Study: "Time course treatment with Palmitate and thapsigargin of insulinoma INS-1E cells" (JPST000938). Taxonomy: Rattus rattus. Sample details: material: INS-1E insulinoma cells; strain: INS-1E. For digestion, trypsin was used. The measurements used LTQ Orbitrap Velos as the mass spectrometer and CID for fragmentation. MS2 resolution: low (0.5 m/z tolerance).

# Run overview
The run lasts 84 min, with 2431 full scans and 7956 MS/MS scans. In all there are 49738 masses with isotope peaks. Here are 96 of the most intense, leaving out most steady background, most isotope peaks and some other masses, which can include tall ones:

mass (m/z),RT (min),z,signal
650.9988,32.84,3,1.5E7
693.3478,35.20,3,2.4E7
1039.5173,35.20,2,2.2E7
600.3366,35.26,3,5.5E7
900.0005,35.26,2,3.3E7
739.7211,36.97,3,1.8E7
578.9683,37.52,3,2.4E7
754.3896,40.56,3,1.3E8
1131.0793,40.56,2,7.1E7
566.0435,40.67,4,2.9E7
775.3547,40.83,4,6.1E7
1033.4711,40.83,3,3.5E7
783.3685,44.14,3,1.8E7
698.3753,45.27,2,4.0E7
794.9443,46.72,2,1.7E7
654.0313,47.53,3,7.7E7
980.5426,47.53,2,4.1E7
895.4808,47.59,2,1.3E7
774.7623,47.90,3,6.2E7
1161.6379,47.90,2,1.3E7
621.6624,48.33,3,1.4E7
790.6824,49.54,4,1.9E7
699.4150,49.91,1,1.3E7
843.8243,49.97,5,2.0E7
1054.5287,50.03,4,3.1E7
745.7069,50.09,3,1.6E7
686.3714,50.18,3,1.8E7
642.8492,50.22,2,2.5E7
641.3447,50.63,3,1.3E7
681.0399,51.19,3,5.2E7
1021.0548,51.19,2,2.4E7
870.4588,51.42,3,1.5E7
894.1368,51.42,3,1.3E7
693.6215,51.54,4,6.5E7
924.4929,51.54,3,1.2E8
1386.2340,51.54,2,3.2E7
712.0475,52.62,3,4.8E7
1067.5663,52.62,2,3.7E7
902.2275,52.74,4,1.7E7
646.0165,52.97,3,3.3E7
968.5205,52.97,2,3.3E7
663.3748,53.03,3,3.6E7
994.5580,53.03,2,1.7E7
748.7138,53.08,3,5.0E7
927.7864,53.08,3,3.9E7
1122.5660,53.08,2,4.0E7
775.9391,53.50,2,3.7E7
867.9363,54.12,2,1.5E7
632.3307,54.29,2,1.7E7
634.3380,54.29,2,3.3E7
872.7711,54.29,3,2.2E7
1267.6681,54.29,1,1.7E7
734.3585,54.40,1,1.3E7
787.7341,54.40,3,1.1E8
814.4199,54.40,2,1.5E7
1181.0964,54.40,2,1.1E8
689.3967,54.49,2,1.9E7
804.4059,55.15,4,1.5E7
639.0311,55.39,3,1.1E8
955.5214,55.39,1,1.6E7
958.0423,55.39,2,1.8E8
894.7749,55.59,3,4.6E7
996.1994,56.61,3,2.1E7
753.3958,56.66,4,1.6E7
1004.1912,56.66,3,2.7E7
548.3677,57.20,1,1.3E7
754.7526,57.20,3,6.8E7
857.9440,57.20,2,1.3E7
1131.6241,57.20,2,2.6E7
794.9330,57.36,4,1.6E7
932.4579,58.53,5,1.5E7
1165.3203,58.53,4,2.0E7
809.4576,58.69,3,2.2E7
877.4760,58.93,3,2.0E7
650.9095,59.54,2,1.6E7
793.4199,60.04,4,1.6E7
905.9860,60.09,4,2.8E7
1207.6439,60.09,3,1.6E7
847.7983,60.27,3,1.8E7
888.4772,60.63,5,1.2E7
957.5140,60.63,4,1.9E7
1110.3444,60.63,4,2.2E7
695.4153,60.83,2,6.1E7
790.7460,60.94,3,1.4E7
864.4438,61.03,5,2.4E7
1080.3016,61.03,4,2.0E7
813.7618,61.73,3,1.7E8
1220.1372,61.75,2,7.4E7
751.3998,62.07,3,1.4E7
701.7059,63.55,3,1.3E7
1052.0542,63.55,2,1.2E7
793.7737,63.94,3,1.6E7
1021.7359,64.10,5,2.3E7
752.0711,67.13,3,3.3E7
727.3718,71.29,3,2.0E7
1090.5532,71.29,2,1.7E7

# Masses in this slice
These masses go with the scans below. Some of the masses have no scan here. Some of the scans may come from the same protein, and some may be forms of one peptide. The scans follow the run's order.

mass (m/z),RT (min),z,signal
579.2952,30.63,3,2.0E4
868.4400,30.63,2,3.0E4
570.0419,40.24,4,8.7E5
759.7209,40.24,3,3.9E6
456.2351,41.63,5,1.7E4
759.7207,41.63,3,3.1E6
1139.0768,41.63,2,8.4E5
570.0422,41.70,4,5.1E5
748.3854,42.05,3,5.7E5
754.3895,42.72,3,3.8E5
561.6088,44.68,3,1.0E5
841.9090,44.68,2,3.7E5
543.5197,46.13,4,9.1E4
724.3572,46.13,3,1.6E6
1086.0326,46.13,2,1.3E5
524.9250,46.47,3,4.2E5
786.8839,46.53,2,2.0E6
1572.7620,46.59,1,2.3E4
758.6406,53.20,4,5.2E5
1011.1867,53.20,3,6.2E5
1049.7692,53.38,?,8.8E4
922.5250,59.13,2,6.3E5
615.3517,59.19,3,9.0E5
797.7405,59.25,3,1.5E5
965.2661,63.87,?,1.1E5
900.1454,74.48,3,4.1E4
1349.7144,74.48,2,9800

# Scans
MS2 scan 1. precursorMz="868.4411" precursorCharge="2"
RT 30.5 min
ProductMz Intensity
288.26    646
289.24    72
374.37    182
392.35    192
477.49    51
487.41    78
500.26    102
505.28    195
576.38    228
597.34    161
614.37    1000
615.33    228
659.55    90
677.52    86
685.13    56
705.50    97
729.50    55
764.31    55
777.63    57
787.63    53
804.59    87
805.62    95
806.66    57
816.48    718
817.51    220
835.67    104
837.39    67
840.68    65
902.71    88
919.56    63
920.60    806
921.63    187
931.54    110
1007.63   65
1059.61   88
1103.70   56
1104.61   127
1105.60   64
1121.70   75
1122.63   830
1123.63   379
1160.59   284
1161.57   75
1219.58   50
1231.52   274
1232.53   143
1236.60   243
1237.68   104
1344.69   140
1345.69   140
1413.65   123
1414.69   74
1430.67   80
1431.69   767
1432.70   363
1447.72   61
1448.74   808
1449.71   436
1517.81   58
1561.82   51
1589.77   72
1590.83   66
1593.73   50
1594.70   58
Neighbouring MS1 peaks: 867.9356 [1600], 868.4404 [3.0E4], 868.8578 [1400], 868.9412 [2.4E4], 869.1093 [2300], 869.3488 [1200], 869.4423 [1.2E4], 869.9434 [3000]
Peaks accounted for: {"y5": 614.37, "b8": 1122.63, "b11": 1448.74, "b6": 920.60, "b11-17": 1431.69, "y7": 816.48, "y2": 288.26, "b11 isotope": 1449.71, "b8 isotope": 1123.63, "b11-17 isotope": 1432.70, "y10": 1160.59, "y11": 1231.52, "b9": 1236.60, "y5 isotope": 615.33, "b3": 576.38, "y7 isotope": 817.51, "b2": 505.28, "b1": 392.35, "b6 isotope": 921.63, "y5-17": 597.34, "y11 isotope": 1232.53, "y12": 1344.69, "y12 isotope": 1345.69, "b8-18": 1104.61, "y8": 931.54, "b9 isotope": 1237.68, "y4": 500.26, "b5": 805.62, "b4-18": 659.55, "y9": 1059.61, "b4": 677.52, "b11-18": 1430.67, "b2-18": 487.41, "y10 isotope": 1161.57, "b7": 1007.63, "b5 isotope": 806.66, "a5": 777.63, "y6": 729.50, "b5-18": 787.63, "b12": 1561.82, "a2": 477.49, "b9-17": 1219.58}
Rank 1: [iTRAQ8plex]-SLATQDSDNPDLR
ID confidence: high
Competing matches: n/a

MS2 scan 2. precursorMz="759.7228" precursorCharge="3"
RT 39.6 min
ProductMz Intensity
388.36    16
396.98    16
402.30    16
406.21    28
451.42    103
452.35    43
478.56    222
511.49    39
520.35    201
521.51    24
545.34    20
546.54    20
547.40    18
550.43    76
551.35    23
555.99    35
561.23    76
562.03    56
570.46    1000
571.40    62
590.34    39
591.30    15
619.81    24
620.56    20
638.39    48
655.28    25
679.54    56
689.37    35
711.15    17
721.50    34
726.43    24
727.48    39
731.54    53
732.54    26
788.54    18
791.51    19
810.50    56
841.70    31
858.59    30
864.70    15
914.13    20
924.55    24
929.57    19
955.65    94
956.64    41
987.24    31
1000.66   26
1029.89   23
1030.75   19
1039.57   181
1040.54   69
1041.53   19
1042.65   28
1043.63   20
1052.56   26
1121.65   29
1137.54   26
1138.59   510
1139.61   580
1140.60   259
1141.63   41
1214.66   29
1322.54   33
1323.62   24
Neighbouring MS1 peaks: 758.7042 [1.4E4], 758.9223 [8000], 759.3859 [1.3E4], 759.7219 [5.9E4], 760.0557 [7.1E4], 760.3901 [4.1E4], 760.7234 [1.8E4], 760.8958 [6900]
Peaks accounted for: {"y7(2+)": 570.46, "y7": 1139.61, "b8": 1138.59, "y7 isotope": 1140.60, "y5(2+)": 478.56, "b7(2+)": 520.35, "b7": 1039.57, "y1": 451.42, "y5": 955.65, "y2": 550.43, "b7 isotope": 1040.54, "b5": 810.50, "y3": 679.54, "b3": 638.39, "y5 isotope": 956.64, "b4-18": 721.50, "y6": 1042.65, "b6": 924.55, "y2 isotope": 551.35, "y6 isotope": 1043.63}
Rank 1: [iTRAQ8plex]-M[Oxidation]DATANDVPSP[Oxidation]YEVK[iTRAQ8plex]
ID confidence: medium
Competing matches: n/a

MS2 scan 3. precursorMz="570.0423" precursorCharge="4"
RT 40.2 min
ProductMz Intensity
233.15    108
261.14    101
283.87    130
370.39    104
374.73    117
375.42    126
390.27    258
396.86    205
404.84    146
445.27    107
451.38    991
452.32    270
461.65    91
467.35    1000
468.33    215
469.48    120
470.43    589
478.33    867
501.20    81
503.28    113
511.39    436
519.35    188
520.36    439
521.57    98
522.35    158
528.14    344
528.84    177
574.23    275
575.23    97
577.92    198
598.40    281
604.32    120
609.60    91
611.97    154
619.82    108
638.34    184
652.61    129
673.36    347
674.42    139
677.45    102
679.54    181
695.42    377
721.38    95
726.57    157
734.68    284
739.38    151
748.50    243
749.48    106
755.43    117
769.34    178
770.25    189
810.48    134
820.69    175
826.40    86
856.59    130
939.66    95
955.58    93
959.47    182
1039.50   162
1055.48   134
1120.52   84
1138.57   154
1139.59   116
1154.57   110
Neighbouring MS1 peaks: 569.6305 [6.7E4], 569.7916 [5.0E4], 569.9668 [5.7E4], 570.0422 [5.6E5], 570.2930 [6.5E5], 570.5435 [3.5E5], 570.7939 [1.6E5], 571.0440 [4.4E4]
Peaks accounted for: {"y1": 451.38, "y5(2+)": 478.33, "b7(2+)": 520.36, "b7-18(2+)": 511.39, "y10(2+)": 734.68, "y11(2+)": 770.25, "b3": 638.34, "y3": 679.54, "y12(2+)": 820.69, "b7": 1039.50, "b8": 1138.57, "b4": 739.38, "b5": 810.48, "y8(2+)": 619.82, "y9(2+)": 677.45, "b4-18": 721.38, "y5": 955.58}
Rank 1: [iTRAQ8plex]-M[Oxidation]DATANDVPSP[Oxidation]YEVK[iTRAQ8plex]
ID confidence: low
Competing matches: [iTRAQ8plex]-M[Oxidation]DATANDVP[Oxidation]SPYEVK[iTRAQ8plex] (very low)
The site of the modification is ambiguous.

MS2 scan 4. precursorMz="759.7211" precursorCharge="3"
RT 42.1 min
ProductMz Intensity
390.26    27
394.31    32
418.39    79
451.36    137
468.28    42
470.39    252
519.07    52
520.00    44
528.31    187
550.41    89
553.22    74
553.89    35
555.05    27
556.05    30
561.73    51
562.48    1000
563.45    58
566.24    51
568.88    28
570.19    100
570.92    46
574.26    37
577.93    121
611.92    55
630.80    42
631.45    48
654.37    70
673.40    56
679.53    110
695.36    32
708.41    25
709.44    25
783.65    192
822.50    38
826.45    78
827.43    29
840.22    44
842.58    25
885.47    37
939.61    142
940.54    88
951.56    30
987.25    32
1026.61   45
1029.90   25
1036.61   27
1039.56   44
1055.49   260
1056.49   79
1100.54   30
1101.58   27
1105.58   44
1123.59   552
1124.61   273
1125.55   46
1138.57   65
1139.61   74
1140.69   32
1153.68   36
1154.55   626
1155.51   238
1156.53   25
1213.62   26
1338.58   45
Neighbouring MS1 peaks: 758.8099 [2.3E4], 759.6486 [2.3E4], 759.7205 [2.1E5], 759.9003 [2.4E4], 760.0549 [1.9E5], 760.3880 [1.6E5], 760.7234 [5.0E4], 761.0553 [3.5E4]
Peaks accounted for: {"y7(2+)": 562.48, "b8": 1154.55, "y7": 1123.59, "y7 isotope": 1124.61, "b7": 1055.49, "y5(2+)": 470.39, "b8 isotope": 1155.51, "b7(2+)": 528.31, "y5": 939.61, "y1": 451.36, "b8(2+)": 577.93, "y3": 679.53, "y2": 550.41, "b7 isotope": 1056.49, "b5": 826.45, "b3": 654.37, "y8(2+)": 611.92, "b10": 1338.58, "y6": 1026.61, "b1": 468.28, "b5 isotope": 827.43, "y4": 842.58}
Rank 1: [iTRAQ8plex]-M[Dioxidation]DATANDVPSPYEVK[iTRAQ8plex]
ID confidence: fairly high
Competing matches: n/a

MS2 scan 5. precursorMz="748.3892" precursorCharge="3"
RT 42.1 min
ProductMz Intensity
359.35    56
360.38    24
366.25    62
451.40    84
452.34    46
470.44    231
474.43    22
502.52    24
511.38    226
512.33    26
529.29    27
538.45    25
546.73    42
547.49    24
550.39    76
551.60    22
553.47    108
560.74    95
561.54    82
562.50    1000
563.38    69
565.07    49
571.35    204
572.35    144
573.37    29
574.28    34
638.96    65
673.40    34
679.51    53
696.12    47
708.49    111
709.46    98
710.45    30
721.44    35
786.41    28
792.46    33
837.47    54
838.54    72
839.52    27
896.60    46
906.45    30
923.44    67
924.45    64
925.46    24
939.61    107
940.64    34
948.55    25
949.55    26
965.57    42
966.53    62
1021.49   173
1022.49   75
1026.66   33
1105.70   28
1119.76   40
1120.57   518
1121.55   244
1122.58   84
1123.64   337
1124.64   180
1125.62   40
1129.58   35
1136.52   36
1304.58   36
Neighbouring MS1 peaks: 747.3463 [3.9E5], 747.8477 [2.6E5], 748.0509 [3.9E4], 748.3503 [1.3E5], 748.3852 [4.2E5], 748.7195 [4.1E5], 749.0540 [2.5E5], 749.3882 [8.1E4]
Peaks accounted for: {"y7(2+)": 562.50, "b8": 1120.57, "y7": 1123.64, "b8 isotope": 1121.55, "y5(2+)": 470.44, "b7(2+)": 511.38, "y7 isotope": 1124.64, "b7": 1021.49, "y7-18(2+)": 553.47, "y5": 939.61, "b8(2+)": 560.74, "y1": 451.40, "y2": 550.39, "b7 isotope": 1022.49, "y3": 679.51, "y14(2+)": 896.60, "b10": 1304.58, "b4": 721.44, "y5 isotope": 940.64, "y6": 1026.66, "b5": 792.46, "b6": 906.45, "y7-18": 1105.70}
Rank 1: [iTRAQ8plex]-M[Oxidation]D[Dehydrated]ATANDVPSPYEVK[iTRAQ8plex]
ID confidence: very low
Competing matches: [iTRAQ8plex]-M[Oxidation]DAT[Dehydrated]ANDVPSPYEVK[iTRAQ8plex] (very low); [iTRAQ8plex]-M[Oxidation]DATAND[Dehydrated]VPSPYEVK[iTRAQ8plex] (very low)
The site of the modification is ambiguous.

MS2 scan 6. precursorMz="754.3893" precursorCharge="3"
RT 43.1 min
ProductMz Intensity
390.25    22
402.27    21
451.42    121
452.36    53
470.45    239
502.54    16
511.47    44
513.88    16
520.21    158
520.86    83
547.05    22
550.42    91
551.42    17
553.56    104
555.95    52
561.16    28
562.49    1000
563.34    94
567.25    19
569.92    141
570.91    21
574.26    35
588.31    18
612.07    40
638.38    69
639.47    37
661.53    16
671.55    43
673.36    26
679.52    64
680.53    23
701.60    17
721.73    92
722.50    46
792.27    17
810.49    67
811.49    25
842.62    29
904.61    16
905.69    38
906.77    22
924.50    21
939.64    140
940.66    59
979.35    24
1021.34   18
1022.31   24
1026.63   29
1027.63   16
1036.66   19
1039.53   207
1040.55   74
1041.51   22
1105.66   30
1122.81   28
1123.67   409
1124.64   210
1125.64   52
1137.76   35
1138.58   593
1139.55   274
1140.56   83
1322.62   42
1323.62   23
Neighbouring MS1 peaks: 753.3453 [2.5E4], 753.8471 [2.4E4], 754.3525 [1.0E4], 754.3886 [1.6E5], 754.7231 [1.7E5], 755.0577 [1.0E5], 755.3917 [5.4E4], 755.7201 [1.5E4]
Relative to scan 4, this peptide measures about 16.00 Da lighter. The peaks in common include that scan's y3, y4, y5, y5(2+), y6, y7, y7(2+) and y8(2+). Moved by the same mass, divided by the ion's charge: scan 4's b3 to 638.38, b5 to 810.49, b7 to 1039.53, b7(2+) to 520.21, b8 to 1138.58.
Peaks accounted for: {"y7(2+)": 562.49, "b8": 1138.58, "y7": 1123.67, "b8 isotope": 1139.55, "y5(2+)": 470.45, "y7 isotope": 1124.64, "b7": 1039.53, "b7(2+)": 520.21, "b8(2+)": 569.92, "y5": 939.64, "y1": 451.42, "y7-18(2+)": 553.56, "y2": 550.42, "b7 isotope": 1040.55, "b3": 638.38, "b5": 810.49, "y3": 679.52, "y5 isotope": 940.66, "b10": 1322.62, "y8(2+)": 612.07, "y14(2+)": 905.69, "b3 isotope": 639.47, "y7-18": 1105.66, "y4": 842.62, "y6": 1026.63, "b5 isotope": 811.49, "y3 isotope": 680.53, "b10 isotope": 1323.62, "b6": 924.50, "y2 isotope": 551.42, "y6 isotope": 1027.63}
Rank 1: [iTRAQ8plex]-M[Oxidation]DATANDVPSPYEVK[iTRAQ8plex]
ID confidence: high
Competing matches: n/a

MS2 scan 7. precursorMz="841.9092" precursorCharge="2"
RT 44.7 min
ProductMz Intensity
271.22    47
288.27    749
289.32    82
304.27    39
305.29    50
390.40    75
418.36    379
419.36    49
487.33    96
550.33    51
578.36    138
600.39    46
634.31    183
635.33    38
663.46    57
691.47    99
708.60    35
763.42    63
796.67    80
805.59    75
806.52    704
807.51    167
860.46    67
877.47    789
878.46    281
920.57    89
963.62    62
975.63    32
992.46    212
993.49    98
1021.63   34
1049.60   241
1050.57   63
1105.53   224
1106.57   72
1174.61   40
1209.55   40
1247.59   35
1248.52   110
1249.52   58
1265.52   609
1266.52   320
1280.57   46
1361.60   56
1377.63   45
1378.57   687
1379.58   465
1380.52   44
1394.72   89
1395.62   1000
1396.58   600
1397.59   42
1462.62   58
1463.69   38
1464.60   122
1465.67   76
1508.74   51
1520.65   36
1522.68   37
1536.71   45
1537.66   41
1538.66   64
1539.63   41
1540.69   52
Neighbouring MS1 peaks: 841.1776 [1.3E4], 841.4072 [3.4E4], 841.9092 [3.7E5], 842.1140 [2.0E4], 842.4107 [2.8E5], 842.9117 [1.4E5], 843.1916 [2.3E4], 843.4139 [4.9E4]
Peaks accounted for: {"b9": 1395.62, "y7": 877.47, "y2": 288.27, "b4": 806.52, "y10": 1265.52, "b9 isotope": 1396.58, "b1": 418.36, "y10 isotope": 1266.52, "y7 isotope": 878.46, "b6": 1049.60, "y9": 1105.53, "y8": 992.46, "y5": 634.31, "b4 isotope": 807.51, "b2": 578.36, "y10-17": 1248.52, "b3": 691.47, "y8 isotope": 993.49, "b5": 920.57, "a1": 390.40, "y9 isotope": 1106.57, "y7-17": 860.46, "y6": 763.42, "b6 isotope": 1050.57, "y10-17 isotope": 1249.52, "a3": 663.46, "b10": 1508.74, "a2": 550.33, "b1 isotope": 419.36, "y2-17": 271.22, "b8": 1280.57, "b9-18": 1377.63, "b7": 1209.55, "y5 isotope": 635.33, "y10-18": 1247.59, "a6": 1021.63}
Rank 1: [iTRAQ8plex]-LC[Carbamidomethyl]LDNEC[Carbamidomethyl]ADLR
ID confidence: high
Competing matches: n/a

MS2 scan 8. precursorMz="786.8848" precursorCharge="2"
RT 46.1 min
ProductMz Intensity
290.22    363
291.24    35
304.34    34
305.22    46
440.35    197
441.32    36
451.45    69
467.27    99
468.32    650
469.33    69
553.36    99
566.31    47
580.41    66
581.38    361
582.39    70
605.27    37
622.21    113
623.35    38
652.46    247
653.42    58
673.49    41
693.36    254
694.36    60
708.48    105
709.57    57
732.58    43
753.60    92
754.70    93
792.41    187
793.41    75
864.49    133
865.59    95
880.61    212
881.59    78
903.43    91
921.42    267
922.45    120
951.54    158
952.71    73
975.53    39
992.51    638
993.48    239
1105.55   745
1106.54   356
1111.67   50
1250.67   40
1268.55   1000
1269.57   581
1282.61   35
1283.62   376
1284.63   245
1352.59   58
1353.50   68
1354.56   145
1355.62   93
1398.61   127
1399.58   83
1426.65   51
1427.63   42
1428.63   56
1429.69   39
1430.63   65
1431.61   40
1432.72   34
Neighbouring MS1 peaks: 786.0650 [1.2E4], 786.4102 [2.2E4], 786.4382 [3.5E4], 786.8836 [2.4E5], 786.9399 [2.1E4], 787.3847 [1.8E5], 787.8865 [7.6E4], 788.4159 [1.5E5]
Peaks accounted for: {"y10": 1105.55, "b1": 468.32, "y9": 992.51, "b9": 1283.62, "y2": 290.22, "b2": 581.38, "y10 isotope": 1106.54, "y8": 921.42, "y6": 693.36, "b3": 652.46, "b9 isotope": 1284.63, "y9 isotope": 993.48, "b5": 880.61, "a1": 440.35, "y7": 792.41, "b6": 951.54, "b10": 1398.61, "y8 isotope": 922.45, "y5": 622.21, "a2": 553.36, "a4": 753.60, "y8-18": 903.43, "b10 isotope": 1399.58, "b5 isotope": 881.59, "y7 isotope": 793.41, "b6 isotope": 952.71, "b2 isotope": 582.39, "b1 isotope": 469.33, "y6 isotope": 694.36, "b3 isotope": 653.42, "b7": 1111.67, "y9-17": 975.53, "y5 isotope": 623.35, "y5-17": 605.27}
Rank 1: [iTRAQ8plex]-YLAEVAC[Carbamidomethyl]GDDR
ID confidence: high
Competing matches: n/a

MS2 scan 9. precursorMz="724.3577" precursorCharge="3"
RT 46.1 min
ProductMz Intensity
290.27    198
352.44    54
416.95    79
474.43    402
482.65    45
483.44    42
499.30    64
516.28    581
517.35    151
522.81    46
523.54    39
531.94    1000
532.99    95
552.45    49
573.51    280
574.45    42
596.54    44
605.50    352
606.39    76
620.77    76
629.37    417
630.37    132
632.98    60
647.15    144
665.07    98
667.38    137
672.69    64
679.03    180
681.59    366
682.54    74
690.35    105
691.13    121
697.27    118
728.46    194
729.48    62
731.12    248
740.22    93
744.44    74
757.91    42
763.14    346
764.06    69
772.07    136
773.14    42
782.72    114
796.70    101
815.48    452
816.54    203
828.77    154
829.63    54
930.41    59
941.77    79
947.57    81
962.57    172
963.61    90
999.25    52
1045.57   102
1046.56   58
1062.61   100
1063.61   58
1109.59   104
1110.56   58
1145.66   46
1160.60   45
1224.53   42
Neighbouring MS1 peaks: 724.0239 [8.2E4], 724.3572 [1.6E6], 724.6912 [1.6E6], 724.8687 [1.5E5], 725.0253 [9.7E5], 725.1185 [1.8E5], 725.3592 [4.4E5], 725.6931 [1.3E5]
Peaks accounted for: {"b6(2+)": 531.94, "y4": 516.28, "y7": 815.48, "y5": 629.37, "b5(2+)": 474.43, "b7(2+)": 605.50, "b10-18(2+)": 763.14, "y7 isotope": 816.54, "y2": 290.27, "y6": 728.46, "b8(2+)": 679.03, "y8": 962.57, "b11(2+)": 828.77, "y4 isotope": 517.35, "b10(2+)": 772.07, "y5 isotope": 630.37, "y9": 1109.59, "b6-17": 1045.57, "b6": 1062.61, "y8 isotope": 963.61, "b5": 947.57, "b4(2+)": 416.95, "y4-17": 499.30, "y6 isotope": 729.48, "b6-17 isotope": 1046.56, "y9 isotope": 1110.56, "b6 isotope": 1063.61, "b3(2+)": 352.44, "b14(2+)": 999.25, "b2": 574.45, "y10": 1224.53}
Rank 1: [iTRAQ8plex]-RLEEDDM[Oxidation]FSVLPEDR
ID confidence: high
Competing matches: n/a

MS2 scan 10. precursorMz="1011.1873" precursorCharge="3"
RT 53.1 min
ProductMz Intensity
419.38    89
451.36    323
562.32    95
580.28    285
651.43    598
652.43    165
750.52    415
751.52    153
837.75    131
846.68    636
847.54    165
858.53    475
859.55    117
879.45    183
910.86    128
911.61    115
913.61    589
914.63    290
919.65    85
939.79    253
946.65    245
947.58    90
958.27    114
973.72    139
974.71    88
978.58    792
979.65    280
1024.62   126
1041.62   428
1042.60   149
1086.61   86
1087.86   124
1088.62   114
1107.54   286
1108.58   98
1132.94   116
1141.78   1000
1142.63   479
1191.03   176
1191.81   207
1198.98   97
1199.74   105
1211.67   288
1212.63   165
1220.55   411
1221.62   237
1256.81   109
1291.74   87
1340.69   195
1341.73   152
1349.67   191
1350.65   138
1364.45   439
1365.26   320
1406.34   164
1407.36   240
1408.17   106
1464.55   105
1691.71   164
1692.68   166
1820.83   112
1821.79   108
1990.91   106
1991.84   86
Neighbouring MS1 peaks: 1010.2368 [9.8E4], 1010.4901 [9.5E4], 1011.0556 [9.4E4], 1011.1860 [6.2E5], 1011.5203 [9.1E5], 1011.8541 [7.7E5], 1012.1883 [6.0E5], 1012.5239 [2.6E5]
Peaks accounted for: {"b17(2+)": 1141.78, "b6": 978.58, "b12(2+)": 846.68, "y3": 651.43, "y5": 913.61, "y6": 1041.62, "y4": 750.52, "b8": 1220.55, "y1": 451.36, "y5 isotope": 914.63, "y8": 1211.67, "b7": 1107.54, "y2": 580.28, "b6 isotope": 979.65, "b14(2+)": 939.79, "b8 isotope": 1221.62, "y9": 1340.69, "b9": 1349.67, "b5": 879.45, "b18(2+)": 1191.03, "b12 isotope": 1692.68, "y3 isotope": 652.43, "y8 isotope": 1212.63, "b12": 1691.71, "y4 isotope": 751.52, "y9 isotope": 1341.73, "y6 isotope": 1042.60, "b9 isotope": 1350.65, "b13(2+)": 910.86, "y6-17": 1024.62, "b13": 1820.83, "b13 isotope": 1821.79, "b15": 1990.91, "b7 isotope": 1108.58, "y2-18": 562.32, "b1": 419.38, "b15 isotope": 1991.84}
Rank 1: [iTRAQ8plex]-NQM[Oxidation]GQVEIEDQVEGLQYVAEK[iTRAQ8plex]
ID confidence: high
Competing matches: n/a

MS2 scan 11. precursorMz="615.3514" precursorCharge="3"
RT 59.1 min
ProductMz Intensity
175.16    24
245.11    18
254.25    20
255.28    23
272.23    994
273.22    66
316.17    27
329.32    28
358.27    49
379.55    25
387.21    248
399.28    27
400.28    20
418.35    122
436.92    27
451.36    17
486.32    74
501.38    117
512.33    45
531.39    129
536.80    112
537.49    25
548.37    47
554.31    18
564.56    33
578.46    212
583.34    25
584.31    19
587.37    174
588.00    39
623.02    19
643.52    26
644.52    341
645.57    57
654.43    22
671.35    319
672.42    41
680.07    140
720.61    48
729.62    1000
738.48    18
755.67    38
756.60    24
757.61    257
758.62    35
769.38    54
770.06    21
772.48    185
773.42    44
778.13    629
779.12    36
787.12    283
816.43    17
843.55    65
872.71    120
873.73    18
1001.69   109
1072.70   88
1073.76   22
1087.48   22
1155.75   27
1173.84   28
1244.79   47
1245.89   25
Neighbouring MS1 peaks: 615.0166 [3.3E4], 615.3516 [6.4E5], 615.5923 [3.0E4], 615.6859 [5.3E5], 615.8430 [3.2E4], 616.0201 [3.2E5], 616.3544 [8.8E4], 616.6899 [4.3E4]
Peaks accounted for: {"b11(2+)": 729.62, "y2": 272.23, "b12-18(2+)": 778.13, "b3": 644.52, "y6": 671.35, "b12(2+)": 787.12, "b4": 757.61, "y3": 387.21, "b8-18(2+)": 578.46, "y7": 772.48, "b8(2+)": 587.37, "b10(2+)": 680.07, "b2": 531.39, "b1": 418.35, "b5": 872.71, "b6(2+)": 501.38, "b7(2+)": 536.80, "b6": 1001.69, "b7": 1072.70, "y4": 486.32, "y8": 843.55, "b3 isotope": 645.57, "b11-18(2+)": 720.61, "b9": 1244.79, "y7 isotope": 773.42, "y6 isotope": 672.42, "b4 isotope": 758.62, "b8": 1173.84, "b8-18": 1155.75, "b9 isotope": 1245.89, "y5-17": 583.34, "y1": 175.16, "y2-17": 255.28, "y6-17": 654.43, "b7 isotope": 1073.76, "y10": 1087.48, "y2-18": 254.25, "b5 isotope": 873.73}
Rank 1: [iTRAQ8plex]-ILIIDEATANVDPR
ID confidence: high
Competing matches: n/a

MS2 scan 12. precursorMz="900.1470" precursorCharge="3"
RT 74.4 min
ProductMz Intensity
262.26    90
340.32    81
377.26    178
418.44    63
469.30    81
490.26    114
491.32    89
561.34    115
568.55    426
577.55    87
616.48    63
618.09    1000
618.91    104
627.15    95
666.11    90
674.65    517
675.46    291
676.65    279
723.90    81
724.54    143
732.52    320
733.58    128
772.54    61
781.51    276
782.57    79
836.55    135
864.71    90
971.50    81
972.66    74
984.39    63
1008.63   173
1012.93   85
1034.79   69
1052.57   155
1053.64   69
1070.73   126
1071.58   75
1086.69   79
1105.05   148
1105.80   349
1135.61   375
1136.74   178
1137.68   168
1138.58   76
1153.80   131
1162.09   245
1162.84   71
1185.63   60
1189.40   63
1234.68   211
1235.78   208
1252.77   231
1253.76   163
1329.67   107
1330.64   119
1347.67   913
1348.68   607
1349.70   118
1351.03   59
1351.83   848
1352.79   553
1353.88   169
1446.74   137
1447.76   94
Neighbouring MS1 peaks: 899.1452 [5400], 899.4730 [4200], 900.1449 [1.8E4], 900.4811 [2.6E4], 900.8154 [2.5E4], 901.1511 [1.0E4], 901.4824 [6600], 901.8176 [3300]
Peaks accounted for: {"y12": 1347.67, "b10": 1351.83, "y12 isotope": 1348.68, "b10 isotope": 1352.79, "y12(2+)": 674.65, "b8-18": 1135.61, "y20(2+)": 1105.80, "y7": 732.52, "b4 or b12(2+)": 781.51, "b19(2+)": 1162.09, "b9": 1252.77, "b9-18": 1234.68, "y3": 377.26, "b8-18 isotope": 1136.74, "y9": 1008.63, "b9 isotope": 1253.76, "b7": 1052.57, "b18(2+)": 1105.05, "y13": 1446.74, "b8": 1153.80, "y7 isotope": 733.58, "y5": 561.34, "y4": 490.26, "b9(2+)": 627.15, "y13 isotope": 1447.76, "y2": 262.26, "b8(2+)": 577.55, "b16(2+)": 1012.93, "y13(2+)": 723.90, "b7 isotope": 1053.64, "b7-18": 1034.79, "b15(2+)": 984.39, "b1": 418.44, "b12-18(2+)": 772.54}
Rank 1: [iTRAQ8plex]-IAEYLSATVVPLEEFGNAIDSR
ID confidence: high
Competing matches: n/a

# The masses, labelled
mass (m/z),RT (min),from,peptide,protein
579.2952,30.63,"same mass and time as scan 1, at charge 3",[iTRAQ8plex]-SLATQDSDNPDLR,Ap2b1 (or a close relative)
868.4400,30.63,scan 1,[iTRAQ8plex]-SLATQDSDNPDLR,Ap2b1 (or a close relative)
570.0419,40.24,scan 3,[iTRAQ8plex]-M[Oxidation]DATANDVPSP[Oxidation]YEVK[iTRAQ8plex] (only a guess),"Pdia3, if the peptide is right"
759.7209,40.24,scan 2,[iTRAQ8plex]-M[Oxidation]DATANDVPSP[Oxidation]YEVK[iTRAQ8plex] (uncertain),"Pdia3, if the peptide is right"
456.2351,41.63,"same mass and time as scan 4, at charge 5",[iTRAQ8plex]-M[Dioxidation]DATANDVPSPYEVK[iTRAQ8plex],Pdia3
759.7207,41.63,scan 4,[iTRAQ8plex]-M[Dioxidation]DATANDVPSPYEVK[iTRAQ8plex],Pdia3
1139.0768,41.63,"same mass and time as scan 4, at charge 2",[iTRAQ8plex]-M[Dioxidation]DATANDVPSPYEVK[iTRAQ8plex],Pdia3
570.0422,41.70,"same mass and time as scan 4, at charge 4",[iTRAQ8plex]-M[Dioxidation]DATANDVPSPYEVK[iTRAQ8plex],Pdia3
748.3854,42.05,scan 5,[iTRAQ8plex]-M[Oxidation]D[Dehydrated]ATANDVPSPYEVK[iTRAQ8plex] (site uncertain),Pdia3
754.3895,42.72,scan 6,[iTRAQ8plex]-M[Oxidation]DATANDVPSPYEVK[iTRAQ8plex],Pdia3
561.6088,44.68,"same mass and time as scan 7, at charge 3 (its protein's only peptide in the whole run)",[iTRAQ8plex]-LC[Carbamidomethyl]LDNEC[Carbamidomethyl]ADLR,Mtcl2 (rests on one peptide)
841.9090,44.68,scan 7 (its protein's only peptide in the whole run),[iTRAQ8plex]-LC[Carbamidomethyl]LDNEC[Carbamidomethyl]ADLR,Mtcl2 (rests on one peptide)
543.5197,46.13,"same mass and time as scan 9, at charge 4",[iTRAQ8plex]-RLEEDDM[Oxidation]FSVLPEDR,Abcc4
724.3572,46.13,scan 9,[iTRAQ8plex]-RLEEDDM[Oxidation]FSVLPEDR,Abcc4
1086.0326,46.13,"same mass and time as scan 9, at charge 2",[iTRAQ8plex]-RLEEDDM[Oxidation]FSVLPEDR,Abcc4
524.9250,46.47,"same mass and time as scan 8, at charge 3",[iTRAQ8plex]-YLAEVAC[Carbamidomethyl]GDDR,Ywhaq
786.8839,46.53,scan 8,[iTRAQ8plex]-YLAEVAC[Carbamidomethyl]GDDR,Ywhaq
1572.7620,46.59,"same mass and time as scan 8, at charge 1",[iTRAQ8plex]-YLAEVAC[Carbamidomethyl]GDDR,Ywhaq
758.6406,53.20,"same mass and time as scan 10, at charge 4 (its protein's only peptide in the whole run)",[iTRAQ8plex]-NQM[Oxidation]GQVEIEDQVEGLQYVAEK[iTRAQ8plex],Dpp9 (rests on one peptide)
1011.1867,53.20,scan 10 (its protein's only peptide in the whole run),[iTRAQ8plex]-NQM[Oxidation]GQVEIEDQVEGLQYVAEK[iTRAQ8plex],Dpp9 (rests on one peptide)
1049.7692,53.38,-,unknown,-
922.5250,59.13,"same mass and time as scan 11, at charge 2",[iTRAQ8plex]-ILIIDEATANVDPR,Abcc4
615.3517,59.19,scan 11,[iTRAQ8plex]-ILIIDEATANVDPR,Abcc4
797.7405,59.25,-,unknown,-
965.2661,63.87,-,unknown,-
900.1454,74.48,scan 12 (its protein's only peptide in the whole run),[iTRAQ8plex]-IAEYLSATVVPLEEFGNAIDSR,Mtbp (rests on one peptide)
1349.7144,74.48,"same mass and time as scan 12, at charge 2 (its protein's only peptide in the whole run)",[iTRAQ8plex]-IAEYLSATVVPLEEFGNAIDSR,Mtbp (rests on one peptide)

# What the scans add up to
- Scans 9 and 11: 2 peptides of ATP-binding cassette subfamily C member 4 (Abcc4, F1M3J4, Rattus norvegicus). These scans cover residues 38-52 and 1197-1210 of its 1325 residues.